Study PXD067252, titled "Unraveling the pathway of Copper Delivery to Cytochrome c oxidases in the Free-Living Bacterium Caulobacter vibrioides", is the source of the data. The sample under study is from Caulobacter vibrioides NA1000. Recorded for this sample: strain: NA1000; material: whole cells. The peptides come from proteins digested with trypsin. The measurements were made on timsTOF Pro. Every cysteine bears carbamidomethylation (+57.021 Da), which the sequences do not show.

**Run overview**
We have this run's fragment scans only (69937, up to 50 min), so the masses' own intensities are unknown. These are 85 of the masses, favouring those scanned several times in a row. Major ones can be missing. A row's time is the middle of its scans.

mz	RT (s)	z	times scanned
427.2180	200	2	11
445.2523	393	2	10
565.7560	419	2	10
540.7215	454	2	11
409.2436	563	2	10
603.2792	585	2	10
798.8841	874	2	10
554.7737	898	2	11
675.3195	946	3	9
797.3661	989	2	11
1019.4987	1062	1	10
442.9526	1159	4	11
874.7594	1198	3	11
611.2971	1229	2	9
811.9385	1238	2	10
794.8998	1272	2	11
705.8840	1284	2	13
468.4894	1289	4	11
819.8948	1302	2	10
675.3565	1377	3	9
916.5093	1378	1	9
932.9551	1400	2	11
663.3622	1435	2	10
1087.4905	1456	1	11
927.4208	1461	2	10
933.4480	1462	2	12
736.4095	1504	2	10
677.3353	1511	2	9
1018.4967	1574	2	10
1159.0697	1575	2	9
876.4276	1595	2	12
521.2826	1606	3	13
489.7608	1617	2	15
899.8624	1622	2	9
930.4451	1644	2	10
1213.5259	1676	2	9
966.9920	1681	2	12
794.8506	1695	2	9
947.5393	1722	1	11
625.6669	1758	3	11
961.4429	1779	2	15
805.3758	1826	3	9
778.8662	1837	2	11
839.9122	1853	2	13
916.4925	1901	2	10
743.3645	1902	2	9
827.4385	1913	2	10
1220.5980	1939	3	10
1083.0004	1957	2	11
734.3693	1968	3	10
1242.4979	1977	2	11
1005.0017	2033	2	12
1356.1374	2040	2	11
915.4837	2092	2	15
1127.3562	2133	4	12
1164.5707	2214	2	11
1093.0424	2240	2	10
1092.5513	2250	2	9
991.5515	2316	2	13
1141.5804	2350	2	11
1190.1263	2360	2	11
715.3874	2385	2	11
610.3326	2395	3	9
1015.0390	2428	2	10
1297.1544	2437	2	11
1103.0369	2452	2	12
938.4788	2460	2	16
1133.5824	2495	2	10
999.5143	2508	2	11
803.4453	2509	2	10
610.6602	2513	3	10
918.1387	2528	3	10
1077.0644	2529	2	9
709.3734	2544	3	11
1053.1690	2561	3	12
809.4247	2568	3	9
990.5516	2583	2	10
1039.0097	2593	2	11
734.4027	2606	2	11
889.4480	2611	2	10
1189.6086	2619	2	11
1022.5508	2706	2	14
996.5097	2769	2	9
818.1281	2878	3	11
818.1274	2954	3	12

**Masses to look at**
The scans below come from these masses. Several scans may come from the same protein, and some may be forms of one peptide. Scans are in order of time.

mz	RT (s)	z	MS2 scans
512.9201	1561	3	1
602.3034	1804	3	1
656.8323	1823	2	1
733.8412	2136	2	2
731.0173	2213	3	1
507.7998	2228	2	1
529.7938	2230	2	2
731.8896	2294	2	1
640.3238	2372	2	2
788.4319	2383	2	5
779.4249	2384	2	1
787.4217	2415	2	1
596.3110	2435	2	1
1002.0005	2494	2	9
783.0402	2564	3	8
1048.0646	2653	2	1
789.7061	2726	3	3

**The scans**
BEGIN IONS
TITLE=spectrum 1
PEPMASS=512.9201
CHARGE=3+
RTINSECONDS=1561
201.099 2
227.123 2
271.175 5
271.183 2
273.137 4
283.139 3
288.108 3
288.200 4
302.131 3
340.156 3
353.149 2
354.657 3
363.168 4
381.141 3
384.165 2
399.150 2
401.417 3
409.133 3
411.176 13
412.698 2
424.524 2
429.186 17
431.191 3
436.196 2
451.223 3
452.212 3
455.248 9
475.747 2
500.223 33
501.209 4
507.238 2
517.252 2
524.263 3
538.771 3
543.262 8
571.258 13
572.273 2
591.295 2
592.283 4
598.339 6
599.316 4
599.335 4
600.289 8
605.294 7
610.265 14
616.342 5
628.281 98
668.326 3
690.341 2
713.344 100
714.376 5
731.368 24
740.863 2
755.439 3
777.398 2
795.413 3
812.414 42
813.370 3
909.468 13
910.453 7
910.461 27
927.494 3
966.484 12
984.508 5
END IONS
Best match: HYQAAGPVD(-h2o)DNVLR
Assignment confidence: 90%
Protein: Deoxyhypusine synthase-like protein (CC_0359, Q9AB72)
Labelled peaks:
mz,ion
271.175,y2-NH3
273.137,a2
288.200,y2
354.657,b7-NH3(2+)
363.168,b7(2+)
411.176,b3-H2O
412.698,b8(2+)
429.186,b3
452.212,b9-H2O(2+)
455.248,y8(2+)
500.223,b4
507.238,p-NH3(3+)
543.262,a5
571.258,b5
598.339,y5-H2O
599.316,y5-NH3
610.265,b6-H2O
616.342,y5
628.281,b6
713.344,y6
795.413,y7-NH3
812.414,y7
909.468,y8
966.484,y9

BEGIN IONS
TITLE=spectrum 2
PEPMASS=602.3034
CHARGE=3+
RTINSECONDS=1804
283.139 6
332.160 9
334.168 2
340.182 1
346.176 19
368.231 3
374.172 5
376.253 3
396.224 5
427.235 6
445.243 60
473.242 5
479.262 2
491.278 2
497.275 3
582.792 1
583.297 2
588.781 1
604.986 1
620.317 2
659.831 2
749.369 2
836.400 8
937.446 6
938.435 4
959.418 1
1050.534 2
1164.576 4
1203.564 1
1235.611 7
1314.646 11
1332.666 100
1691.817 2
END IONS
Best match: unknown

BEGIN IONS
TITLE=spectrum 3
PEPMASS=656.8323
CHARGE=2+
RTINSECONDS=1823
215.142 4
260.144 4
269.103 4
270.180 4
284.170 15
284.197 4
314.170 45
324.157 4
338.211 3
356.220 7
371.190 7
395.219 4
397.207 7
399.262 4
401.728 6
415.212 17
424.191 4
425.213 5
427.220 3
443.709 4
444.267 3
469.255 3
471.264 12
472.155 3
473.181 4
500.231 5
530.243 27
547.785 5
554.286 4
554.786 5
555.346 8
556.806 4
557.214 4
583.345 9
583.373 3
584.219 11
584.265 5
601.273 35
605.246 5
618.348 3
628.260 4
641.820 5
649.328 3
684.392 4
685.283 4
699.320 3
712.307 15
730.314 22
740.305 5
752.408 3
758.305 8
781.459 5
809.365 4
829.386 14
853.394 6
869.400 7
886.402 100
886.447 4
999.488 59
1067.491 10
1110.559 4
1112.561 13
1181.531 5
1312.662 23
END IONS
Best match: AEILGVEADMHK
Assignment confidence: 99%
Protein: Deoxyhypusine synthase-like protein (CC_0359, Q9AB72)
Labelled peaks:
mz,ion
269.103,internal MH
270.180,internal LGV
284.170,y2
284.197,internal ILG
314.170,b3
356.220,internal EIL
415.212,y3
443.709,y8(2+)
530.243,y4
547.785,y10-H2O(2+)
555.346,a6
583.345,b6
601.273,y5
712.307,y6-H2O
730.314,y6
829.386,y7
886.402,y8
999.488,y9
1112.561,y10

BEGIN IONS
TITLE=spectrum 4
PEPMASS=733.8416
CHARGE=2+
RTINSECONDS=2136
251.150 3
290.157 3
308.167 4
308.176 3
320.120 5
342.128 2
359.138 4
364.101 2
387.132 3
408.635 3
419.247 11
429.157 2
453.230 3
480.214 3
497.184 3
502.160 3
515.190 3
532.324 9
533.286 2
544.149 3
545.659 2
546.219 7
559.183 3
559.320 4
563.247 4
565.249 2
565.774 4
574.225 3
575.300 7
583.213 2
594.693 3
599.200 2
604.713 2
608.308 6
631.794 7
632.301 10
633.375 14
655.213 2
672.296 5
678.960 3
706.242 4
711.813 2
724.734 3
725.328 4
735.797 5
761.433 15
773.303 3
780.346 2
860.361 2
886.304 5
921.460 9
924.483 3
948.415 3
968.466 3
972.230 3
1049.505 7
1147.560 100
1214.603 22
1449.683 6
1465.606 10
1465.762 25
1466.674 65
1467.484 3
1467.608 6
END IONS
Best match: FGDPECQTLMLR
Assignment confidence: 99%
Protein: Phosphoribosylamine--glycine ligase (purD, Q9ABD2)
Labelled peaks:
mz,ion
320.120,b3
342.128,internal DPE
387.132,internal PEC
419.247,y3
502.160,internal DPEC
515.190,internal PECQ
532.324,y4
546.219,b5
565.774,y9-NH3(2+)
631.794,y10(2+)
632.301,y10(2+) iso1
633.375,y5
706.242,b6
725.328,p-NH3(2+)
761.433,y6
921.460,y7
1147.560,y9
1466.674,p

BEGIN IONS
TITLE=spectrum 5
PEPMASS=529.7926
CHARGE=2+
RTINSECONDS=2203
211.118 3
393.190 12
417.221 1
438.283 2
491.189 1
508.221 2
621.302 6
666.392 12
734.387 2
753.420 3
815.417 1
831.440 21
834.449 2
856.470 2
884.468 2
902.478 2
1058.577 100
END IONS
Best match: ARPIIDSMR
Assignment confidence: 99%
Protein: Deoxyhypusine synthase-like protein (CC_0359, Q9AB72)
Labelled peaks:
mz,ion
211.118,b2-NH3
393.190,y3
438.283,b4
491.189,y4-NH3
508.221,y4
621.302,y5
666.392,b6
734.387,y6
753.420,b7
831.440,y7
856.470,a8
884.468,b8
1058.577,p

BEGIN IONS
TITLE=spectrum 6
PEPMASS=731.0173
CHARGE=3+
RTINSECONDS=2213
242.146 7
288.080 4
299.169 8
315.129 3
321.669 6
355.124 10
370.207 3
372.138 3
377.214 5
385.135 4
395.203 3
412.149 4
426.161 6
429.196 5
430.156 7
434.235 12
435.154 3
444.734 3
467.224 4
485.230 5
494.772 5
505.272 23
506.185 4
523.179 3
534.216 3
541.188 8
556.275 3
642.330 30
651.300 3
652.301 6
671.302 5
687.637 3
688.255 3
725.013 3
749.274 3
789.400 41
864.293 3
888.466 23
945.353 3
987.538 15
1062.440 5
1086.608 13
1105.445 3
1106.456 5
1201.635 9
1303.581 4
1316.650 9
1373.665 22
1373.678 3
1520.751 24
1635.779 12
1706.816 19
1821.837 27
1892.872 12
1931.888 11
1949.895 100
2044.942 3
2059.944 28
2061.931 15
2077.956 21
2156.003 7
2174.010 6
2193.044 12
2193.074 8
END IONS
Best match: IQGADADFGDDVVVFHAGTTR
Assignment confidence: 99%
Protein: Phosphoribosylamine--glycine ligase (purD, Q9ABD2)
Labelled peaks:
mz,ion
242.146,b2
288.080,internal GDD
299.169,b3
315.129,internal GADA
321.669,y6(2+)
370.207,b4
377.214,y3
395.203,y7(2+)
429.196,internal DDVV
434.235,y4
444.734,y8(2+)
467.224,b5-H2O
485.230,b5
505.272,y5
556.275,b6
642.330,y6
671.302,b7
725.013,p-H2O(3+)
789.400,y7
888.466,y8
987.538,y9
1086.608,y10
1105.445,b11
1201.635,y11
1303.581,b13
1316.650,y12
1373.678,y13
1520.751,y14
1635.779,y15
1706.816,y16
1821.837,y17
1892.872,y18
1931.888,y19-H2O
1949.895,y19
2059.944,y20-H2O
2077.956,y20

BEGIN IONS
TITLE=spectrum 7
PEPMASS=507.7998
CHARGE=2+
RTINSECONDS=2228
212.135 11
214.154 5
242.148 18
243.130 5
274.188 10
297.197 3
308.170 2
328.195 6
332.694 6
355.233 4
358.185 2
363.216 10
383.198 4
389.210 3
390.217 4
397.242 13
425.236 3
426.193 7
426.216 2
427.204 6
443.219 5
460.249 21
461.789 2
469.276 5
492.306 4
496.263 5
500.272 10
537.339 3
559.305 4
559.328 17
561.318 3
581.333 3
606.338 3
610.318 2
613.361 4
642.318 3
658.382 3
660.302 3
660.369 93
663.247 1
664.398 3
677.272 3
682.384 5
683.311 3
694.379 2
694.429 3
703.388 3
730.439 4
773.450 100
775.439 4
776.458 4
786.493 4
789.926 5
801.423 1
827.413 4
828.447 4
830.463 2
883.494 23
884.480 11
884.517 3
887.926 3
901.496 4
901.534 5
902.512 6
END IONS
Best match: IQITVADVR
Assignment confidence: 99%
Protein: Deoxyhypusine synthase-like protein (CC_0359, Q9AB72)
Labelled peaks:
mz,ion
214.154,a2
242.148,b2
274.188,y2
355.233,b3
389.210,y3
443.219,y4-NH3
460.249,y4
537.339,b5-H2O
559.328,y5
660.369,y6
773.450,y7
883.494,y8-H2O
884.480,y8-NH3
901.496,y8

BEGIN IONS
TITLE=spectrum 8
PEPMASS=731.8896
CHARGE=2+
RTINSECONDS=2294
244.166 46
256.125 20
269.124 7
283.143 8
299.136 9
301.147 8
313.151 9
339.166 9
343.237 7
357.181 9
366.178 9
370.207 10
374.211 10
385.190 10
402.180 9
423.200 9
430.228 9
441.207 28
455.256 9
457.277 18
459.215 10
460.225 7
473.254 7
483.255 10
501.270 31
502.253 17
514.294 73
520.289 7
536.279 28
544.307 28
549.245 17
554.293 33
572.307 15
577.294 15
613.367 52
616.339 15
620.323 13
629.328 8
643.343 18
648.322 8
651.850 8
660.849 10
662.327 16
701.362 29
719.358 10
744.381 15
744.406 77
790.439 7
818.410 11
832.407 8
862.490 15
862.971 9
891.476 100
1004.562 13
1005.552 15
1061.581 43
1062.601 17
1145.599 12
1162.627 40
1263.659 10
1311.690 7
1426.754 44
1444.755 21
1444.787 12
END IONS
Best match: AAGTTGLFMVGGGVPK
Assignment confidence: 99%
Protein: Deoxyhypusine synthase-like protein (CC_0359, Q9AB72)
Labelled peaks:
mz,ion
244.166,y2
283.143,b4-H2O
301.147,b4
343.237,y3
441.207,b6-H2O
457.277,y5
459.215,b6
514.294,y6
544.307,a7
554.293,b7-H2O
572.307,b7
613.367,y7
651.850,y14-H2O(2+)
660.849,y14(2+)
701.362,b8-H2O
719.358,b8
744.406,y8
832.407,b9-H2O
891.476,y9
1004.562,y10
1061.581,y11
1145.599,y12-NH3
1162.627,y12
1263.659,y13

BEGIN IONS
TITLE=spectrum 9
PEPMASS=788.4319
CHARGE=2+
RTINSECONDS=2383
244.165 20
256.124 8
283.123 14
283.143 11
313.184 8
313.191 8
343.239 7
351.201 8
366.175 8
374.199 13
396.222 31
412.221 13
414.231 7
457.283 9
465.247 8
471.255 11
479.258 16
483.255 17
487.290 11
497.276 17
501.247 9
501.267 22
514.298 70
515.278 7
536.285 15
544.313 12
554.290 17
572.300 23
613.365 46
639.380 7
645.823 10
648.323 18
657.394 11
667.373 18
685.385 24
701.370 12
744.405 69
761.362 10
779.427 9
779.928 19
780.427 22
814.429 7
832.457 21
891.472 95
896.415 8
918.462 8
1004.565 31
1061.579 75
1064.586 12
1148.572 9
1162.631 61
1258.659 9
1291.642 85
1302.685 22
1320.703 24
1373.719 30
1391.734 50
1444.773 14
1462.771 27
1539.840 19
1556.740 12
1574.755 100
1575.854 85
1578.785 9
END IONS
Relative to scan 8, the neutral mass is about 113.08 Da heavier. Recurring here: that scan's y5, y6, y7, y8, y9, y10, y11 and y12. Shifted by that mass: that scan's b4 to 414.231 (b5 here), b6 to 572.300 (b7 here), b7 to 685.385 (b8 here), b8 to 832.457 (b9 here).
Best match: IAAGTTGLFMVGGGVPK
Assignment confidence: 99%
Protein: Deoxyhypusine synthase-like protein (CC_0359, Q9AB72)
Labelled peaks:
mz,ion
244.165,y2
313.184,b4
343.239,y3
396.222,b5-H2O
414.231,b5
457.283,y5
487.290,a6
497.276,b6-H2O
514.298,y6
515.278,b6
554.290,b7-H2O
572.300,b7
613.365,y7
657.394,a8
667.373,b8-H2O
685.385,b8
744.405,y8
779.427,p-H2O(2+)
779.928,p-NH3(2+)
780.427,p-NH3(2+) iso1
832.457,b9
891.472,y9
1004.565,y10
1061.579,y11
1162.631,y12
1302.685,y14-H2O
1320.703,y14
1373.719,y15-H2O
1391.734,y15
1444.773,y16-H2O
1462.771,y16
1575.854,p

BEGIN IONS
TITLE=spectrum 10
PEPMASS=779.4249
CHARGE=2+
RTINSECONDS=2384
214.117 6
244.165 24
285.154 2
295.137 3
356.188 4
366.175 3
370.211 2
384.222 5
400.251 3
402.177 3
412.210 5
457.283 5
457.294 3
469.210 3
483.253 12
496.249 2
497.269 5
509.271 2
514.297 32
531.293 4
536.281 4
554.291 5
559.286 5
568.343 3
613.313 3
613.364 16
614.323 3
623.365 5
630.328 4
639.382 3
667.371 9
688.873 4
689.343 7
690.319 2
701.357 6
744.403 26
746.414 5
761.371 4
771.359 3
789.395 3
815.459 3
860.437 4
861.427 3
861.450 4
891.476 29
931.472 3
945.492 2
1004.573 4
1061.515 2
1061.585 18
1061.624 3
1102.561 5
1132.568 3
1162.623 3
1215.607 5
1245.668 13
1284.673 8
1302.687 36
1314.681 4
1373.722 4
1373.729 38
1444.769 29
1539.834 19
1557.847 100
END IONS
Compared with scan 9, the neutral mass is about 18.01 Da lighter. The peaks in common include scan 9's y5, y6, y7, y8, y9, y10, y11 and y12. Moved by the same mass: scan 9's b6 to 497.269, b7 to 554.291, b8 to 667.371, y14 to 1302.687, y15 to 1373.722.
Best match: IAAGT(-h2o)TGLFMVGGGVPK
Assignment confidence: 85%
Protein: Deoxyhypusine synthase-like protein (CC_0359, Q9AB72)
Labelled peaks:
mz,ion
214.117,internal VGG
244.165,y2
400.251,y4
457.283,y5
497.269,b6
514.297,y6
531.293,y11(2+)
536.281,b7-H2O
554.291,b7
613.364,y7
614.323,y13-H2O(2+)
639.382,a8
667.371,b8
744.403,y8
891.476,y9
945.492,b10
1004.573,y10
1061.585,y11
1162.623,y12
1215.607,b14
1245.668,y13
1284.673,y14-H2O
1302.687,y14
1314.681,b15
1373.722,y15
1444.769,y16
1557.847,p

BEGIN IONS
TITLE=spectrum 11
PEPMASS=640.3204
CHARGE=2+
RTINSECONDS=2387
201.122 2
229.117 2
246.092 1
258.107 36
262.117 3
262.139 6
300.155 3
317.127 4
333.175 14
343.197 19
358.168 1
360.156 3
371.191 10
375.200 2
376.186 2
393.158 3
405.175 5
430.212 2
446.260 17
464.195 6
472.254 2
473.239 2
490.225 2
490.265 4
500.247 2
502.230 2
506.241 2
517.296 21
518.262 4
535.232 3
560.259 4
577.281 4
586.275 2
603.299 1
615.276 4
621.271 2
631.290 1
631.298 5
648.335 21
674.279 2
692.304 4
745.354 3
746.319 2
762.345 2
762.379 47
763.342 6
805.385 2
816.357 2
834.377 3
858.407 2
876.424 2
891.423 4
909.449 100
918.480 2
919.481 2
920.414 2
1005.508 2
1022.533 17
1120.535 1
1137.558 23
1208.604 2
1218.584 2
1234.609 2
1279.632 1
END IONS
Best match: AADIFNMALADK
Assignment confidence: 99%
Protein: Deoxyhypusine synthase-like protein (CC_0359, Q9AB72)
Labelled peaks:
mz,ion
201.122,internal DI-CO
229.117,internal DI
246.092,internal NM
258.107,b3
262.117,internal FN
262.139,y2
300.155,internal ADI
317.127,internal NMA
333.175,y3
343.197,a4
371.191,b4
375.200,internal IFN
376.186,internal DIF
393.158,internal FNM
430.212,internal NMAL
446.260,y4
464.195,internal FNMA
490.225,internal DIFN
490.265,a5
500.247,b5-H2O
506.241,internal IFNM
517.296,y5
518.262,b5
615.276,b6-NH3
648.335,y6
745.354,y7-NH3
746.319,b7-NH3
762.379,y7
763.342,b7
834.377,b8
909.449,y8
1005.508,y9-NH3
1022.533,y9
1120.535,y10-NH3
1137.558,y10
1208.604,y11
1279.632,p

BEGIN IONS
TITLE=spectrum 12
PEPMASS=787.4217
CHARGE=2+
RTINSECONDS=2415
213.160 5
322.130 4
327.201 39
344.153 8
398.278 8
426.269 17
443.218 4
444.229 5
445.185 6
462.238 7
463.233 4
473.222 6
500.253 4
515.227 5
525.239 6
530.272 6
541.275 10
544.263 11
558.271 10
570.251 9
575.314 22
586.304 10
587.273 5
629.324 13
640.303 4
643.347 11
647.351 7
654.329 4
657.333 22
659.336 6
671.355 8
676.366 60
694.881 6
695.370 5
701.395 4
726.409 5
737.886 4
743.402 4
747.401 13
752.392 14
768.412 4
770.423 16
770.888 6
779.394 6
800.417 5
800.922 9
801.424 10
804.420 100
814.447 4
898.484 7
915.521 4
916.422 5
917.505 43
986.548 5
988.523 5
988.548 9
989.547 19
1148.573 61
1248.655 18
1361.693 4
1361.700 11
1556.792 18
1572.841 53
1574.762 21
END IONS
Best match: VLNVCALGATLSEAR
Assignment confidence: 99%
Protein: Phosphoribosylamine--glycine ligase (purD, Q9ABD2)
Labelled peaks:
mz,ion
213.160,b2
327.201,b3
398.278,a4
426.269,b4
444.229,internal VCAL
445.185,internal NVCA
462.238,y4
575.314,y5
586.304,b5
640.303,b6-NH3
657.333,b6
659.336,y6-NH3
676.366,y6
737.886,y14(2+)
747.401,y7
770.423,b7
804.420,y8
898.484,b9
917.505,y9
988.548,y10
1148.573,y11
1361.693,y13

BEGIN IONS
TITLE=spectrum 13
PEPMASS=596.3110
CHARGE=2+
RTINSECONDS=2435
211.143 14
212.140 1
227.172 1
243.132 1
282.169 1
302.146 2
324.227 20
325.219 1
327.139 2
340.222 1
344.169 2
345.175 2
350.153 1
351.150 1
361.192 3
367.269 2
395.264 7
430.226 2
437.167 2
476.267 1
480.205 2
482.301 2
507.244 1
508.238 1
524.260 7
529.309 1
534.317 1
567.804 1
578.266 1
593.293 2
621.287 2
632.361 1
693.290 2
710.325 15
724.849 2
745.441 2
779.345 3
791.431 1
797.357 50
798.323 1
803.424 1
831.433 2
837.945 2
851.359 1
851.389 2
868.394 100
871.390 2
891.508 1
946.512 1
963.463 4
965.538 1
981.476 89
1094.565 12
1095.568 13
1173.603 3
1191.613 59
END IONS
Best match: PLIASDAYWR
Assignment confidence: 99%
Protein: Deoxyhypusine synthase-like protein (CC_0359, Q9AB72)
Labelled peaks:
mz,ion
211.143,b2
324.227,b3
344.169,y2-NH3
361.192,y2
367.269,a4
395.264,b4
437.167,internal SDAY
482.301,b5
524.260,y3
578.266,y4-NH3
693.290,y5-NH3
710.325,y5
779.345,y6-H2O
797.357,y6
803.424,a8
831.433,b8
851.359,y7-NH3
868.394,y7
963.463,y8-H2O
981.476,y8
1094.565,y9
1095.568,y9 iso1
1191.613,p

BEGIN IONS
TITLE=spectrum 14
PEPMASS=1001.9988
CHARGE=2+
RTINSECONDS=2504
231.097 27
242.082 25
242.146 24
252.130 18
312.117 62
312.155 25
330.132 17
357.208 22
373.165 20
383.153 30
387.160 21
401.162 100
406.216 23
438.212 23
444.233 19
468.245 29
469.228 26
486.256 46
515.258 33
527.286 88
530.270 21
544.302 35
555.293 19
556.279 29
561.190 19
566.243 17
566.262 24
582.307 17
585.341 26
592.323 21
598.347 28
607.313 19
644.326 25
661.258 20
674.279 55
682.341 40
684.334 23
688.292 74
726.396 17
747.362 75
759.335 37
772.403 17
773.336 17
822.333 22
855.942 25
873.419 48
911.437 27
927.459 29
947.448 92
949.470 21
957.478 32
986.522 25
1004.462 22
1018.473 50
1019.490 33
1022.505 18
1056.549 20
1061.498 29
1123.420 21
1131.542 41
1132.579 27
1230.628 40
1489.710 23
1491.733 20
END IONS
Best match: EEAAICVVLAAEGYPDAPK
Assignment confidence: 99%
Protein: Phosphoribosylamine--glycine ligase (purD, Q9ABD2)
Labelled peaks:
mz,ion
231.097,a2
312.117,b3-H2O
330.132,b3
383.153,b4-H2O
401.162,b4
527.286,y5
607.313,y12-NH3(2+)
674.279,b6
747.362,y7
773.336,b7
947.448,y9
1018.473,y10
1056.549,b10
1131.542,y11
1230.628,y12
1489.710,y14

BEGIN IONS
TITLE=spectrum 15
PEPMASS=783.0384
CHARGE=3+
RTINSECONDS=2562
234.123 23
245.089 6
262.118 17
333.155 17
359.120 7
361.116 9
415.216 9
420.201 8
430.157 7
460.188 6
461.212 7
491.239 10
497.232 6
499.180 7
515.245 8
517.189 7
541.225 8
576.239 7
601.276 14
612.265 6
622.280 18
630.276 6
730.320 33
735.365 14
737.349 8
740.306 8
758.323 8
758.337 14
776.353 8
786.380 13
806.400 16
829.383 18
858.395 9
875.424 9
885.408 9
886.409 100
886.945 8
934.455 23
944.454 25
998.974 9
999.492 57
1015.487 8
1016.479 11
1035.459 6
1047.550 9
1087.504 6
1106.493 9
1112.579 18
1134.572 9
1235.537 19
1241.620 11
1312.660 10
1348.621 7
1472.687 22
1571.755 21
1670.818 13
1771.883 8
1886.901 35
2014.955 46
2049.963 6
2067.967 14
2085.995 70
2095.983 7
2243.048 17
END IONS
Against scan 3, the neutral mass is about 1034.44 Da heavier. The peaks in common include that scan's y3, y5, y6, y7, y8, y9 and y10. Moved by the same mass: scan 3's b3 to 1348.621 (b12 here).
Best match: NFAQDTVVCAEILGVEADMHK
Assignment confidence: 99%
Protein: Deoxyhypusine synthase-like protein (CC_0359, Q9AB72)
Labelled peaks:
mz,ion
234.123,a2
245.089,b2-NH3
262.118,b2
333.155,b3
361.116,internal CAE
415.216,y3
460.188,internal VCAE
461.212,b4
576.239,b5
601.276,y5
730.320,y6
776.353,b7
786.380,y14(2+)
829.383,y7
858.395,b8-NH3
875.424,b8
886.409,y8
998.974,y18-H2O(2+)
999.492,y9
1035.459,b9
1106.493,b10
1112.579,y10
1235.537,b11
1241.620,y11
1312.660,y12
1348.621,b12
1472.687,y13
1571.755,y14
1670.818,y15
1771.883,y16
1886.901,y17
2014.955,y18
2067.967,y19-H2O
2085.995,y19

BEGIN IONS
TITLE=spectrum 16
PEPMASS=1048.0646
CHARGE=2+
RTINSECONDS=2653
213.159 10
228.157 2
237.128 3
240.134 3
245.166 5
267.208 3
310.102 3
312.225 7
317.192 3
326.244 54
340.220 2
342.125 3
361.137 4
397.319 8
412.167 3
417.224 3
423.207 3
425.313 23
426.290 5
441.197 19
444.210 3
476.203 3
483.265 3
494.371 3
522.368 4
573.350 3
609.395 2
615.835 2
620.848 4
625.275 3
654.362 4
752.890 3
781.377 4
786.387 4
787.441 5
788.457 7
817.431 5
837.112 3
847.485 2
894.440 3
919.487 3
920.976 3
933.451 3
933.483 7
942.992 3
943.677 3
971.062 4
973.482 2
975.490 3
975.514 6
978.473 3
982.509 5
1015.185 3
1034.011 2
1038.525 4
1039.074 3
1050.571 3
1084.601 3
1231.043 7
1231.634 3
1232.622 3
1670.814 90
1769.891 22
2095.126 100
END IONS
Best match: LVLVPIDDPSAGMGASLAAAAR
Assignment confidence: 90%
Protein: Molybdopterin-guanine dinucleotide biosynthesis protein A (CCNA_00019, A0A0H3C2J2)
Labelled peaks:
mz,ion
213.159,b2
317.192,y3
326.244,b3
397.319,a4
425.313,b4
441.197,internal PIDD
494.371,a5
522.368,b5
787.441,y9
847.485,b8-H2O
933.483,y20-NH3(2+)
975.514,y11
982.509,y21-H2O(2+)
1039.074,p-H2O(2+)
1670.814,y18
1769.891,y19
2095.126,p

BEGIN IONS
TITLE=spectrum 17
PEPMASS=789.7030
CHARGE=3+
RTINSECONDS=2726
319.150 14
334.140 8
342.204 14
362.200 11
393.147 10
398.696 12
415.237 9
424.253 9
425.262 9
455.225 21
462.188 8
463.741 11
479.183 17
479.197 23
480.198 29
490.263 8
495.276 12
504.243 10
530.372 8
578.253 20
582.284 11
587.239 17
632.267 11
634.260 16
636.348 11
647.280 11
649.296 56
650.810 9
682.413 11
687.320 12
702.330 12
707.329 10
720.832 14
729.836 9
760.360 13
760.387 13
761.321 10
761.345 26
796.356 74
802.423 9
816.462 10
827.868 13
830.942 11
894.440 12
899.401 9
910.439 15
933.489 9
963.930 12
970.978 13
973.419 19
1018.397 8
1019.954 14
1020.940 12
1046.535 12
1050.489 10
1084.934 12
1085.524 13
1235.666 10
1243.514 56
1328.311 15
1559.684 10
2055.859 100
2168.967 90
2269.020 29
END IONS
Best match: VVIEEFMHGEEASLFAVCDGK
Assignment confidence: 99%
Protein: Phosphoribosylamine--glycine ligase (purD, Q9ABD2)
Labelled peaks:
mz,ion
342.204,internal VIE
455.225,y8(2+)
479.197,y4
578.253,y5
632.267,y6-NH3
649.296,y6
650.810,b11(2+)
720.832,b13-H2O(2+)
729.836,b13(2+)
760.360,y14(2+)
796.356,y7
899.401,y16(2+)
963.930,y17(2+)
1050.489,y10-NH3
2055.859,y18
2168.967,y19

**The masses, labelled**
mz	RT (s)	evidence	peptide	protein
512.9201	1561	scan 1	HYQAAGPVD(-h2o)DNVLR	CC_0359
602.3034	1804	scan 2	unknown	-
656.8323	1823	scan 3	AEILGVEADMHK	CC_0359
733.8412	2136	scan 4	FGDPECQTLMLR	purD
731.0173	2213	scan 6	IQGADADFGDDVVVFHAGTTR	purD
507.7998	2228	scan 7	IQITVADVR	CC_0359
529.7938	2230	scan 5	ARPIIDSMR	CC_0359
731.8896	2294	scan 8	AAGTTGLFMVGGGVPK	CC_0359
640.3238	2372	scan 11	AADIFNMALADK	CC_0359
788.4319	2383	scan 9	IAAGTTGLFMVGGGVPK	CC_0359
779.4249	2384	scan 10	IAAGT(-h2o)TGLFMVGGGVPK	CC_0359
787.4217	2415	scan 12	VLNVCALGATLSEAR	purD
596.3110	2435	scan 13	PLIASDAYWR	CC_0359
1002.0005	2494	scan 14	EEAAICVVLAAEGYPDAPK	purD
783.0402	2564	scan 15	NFAQDTVVCAEILGVEADMHK	CC_0359
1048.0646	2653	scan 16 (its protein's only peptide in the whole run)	LVLVPIDDPSAGMGASLAAAAR	Molybdopterin-guanine dinucleotide biosynthesis protein A (A0A0H3C2J2) (rests on one peptide)
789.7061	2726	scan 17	VVIEEFMHGEEASLFAVCDGK	purD

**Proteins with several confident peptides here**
- Scans 1, 3, 5, 7, 8, 9, 10, 11, 13 and 15: 9 peptides of Deoxyhypusine synthase-like protein (CC_0359, Q9AB72). These scans cover residues 45-53, 65-76, 129-142, 258-295, 298-306 and 341-350 of its 367 residues.
- Scans 4, 6, 12, 14 and 17: 5 peptides of Phosphoribosylamine--glycine ligase (purD, Q9ABD2). These scans cover residues 184-204, 290-301, 328-346, 351-371 and 384-398 of its 427 residues.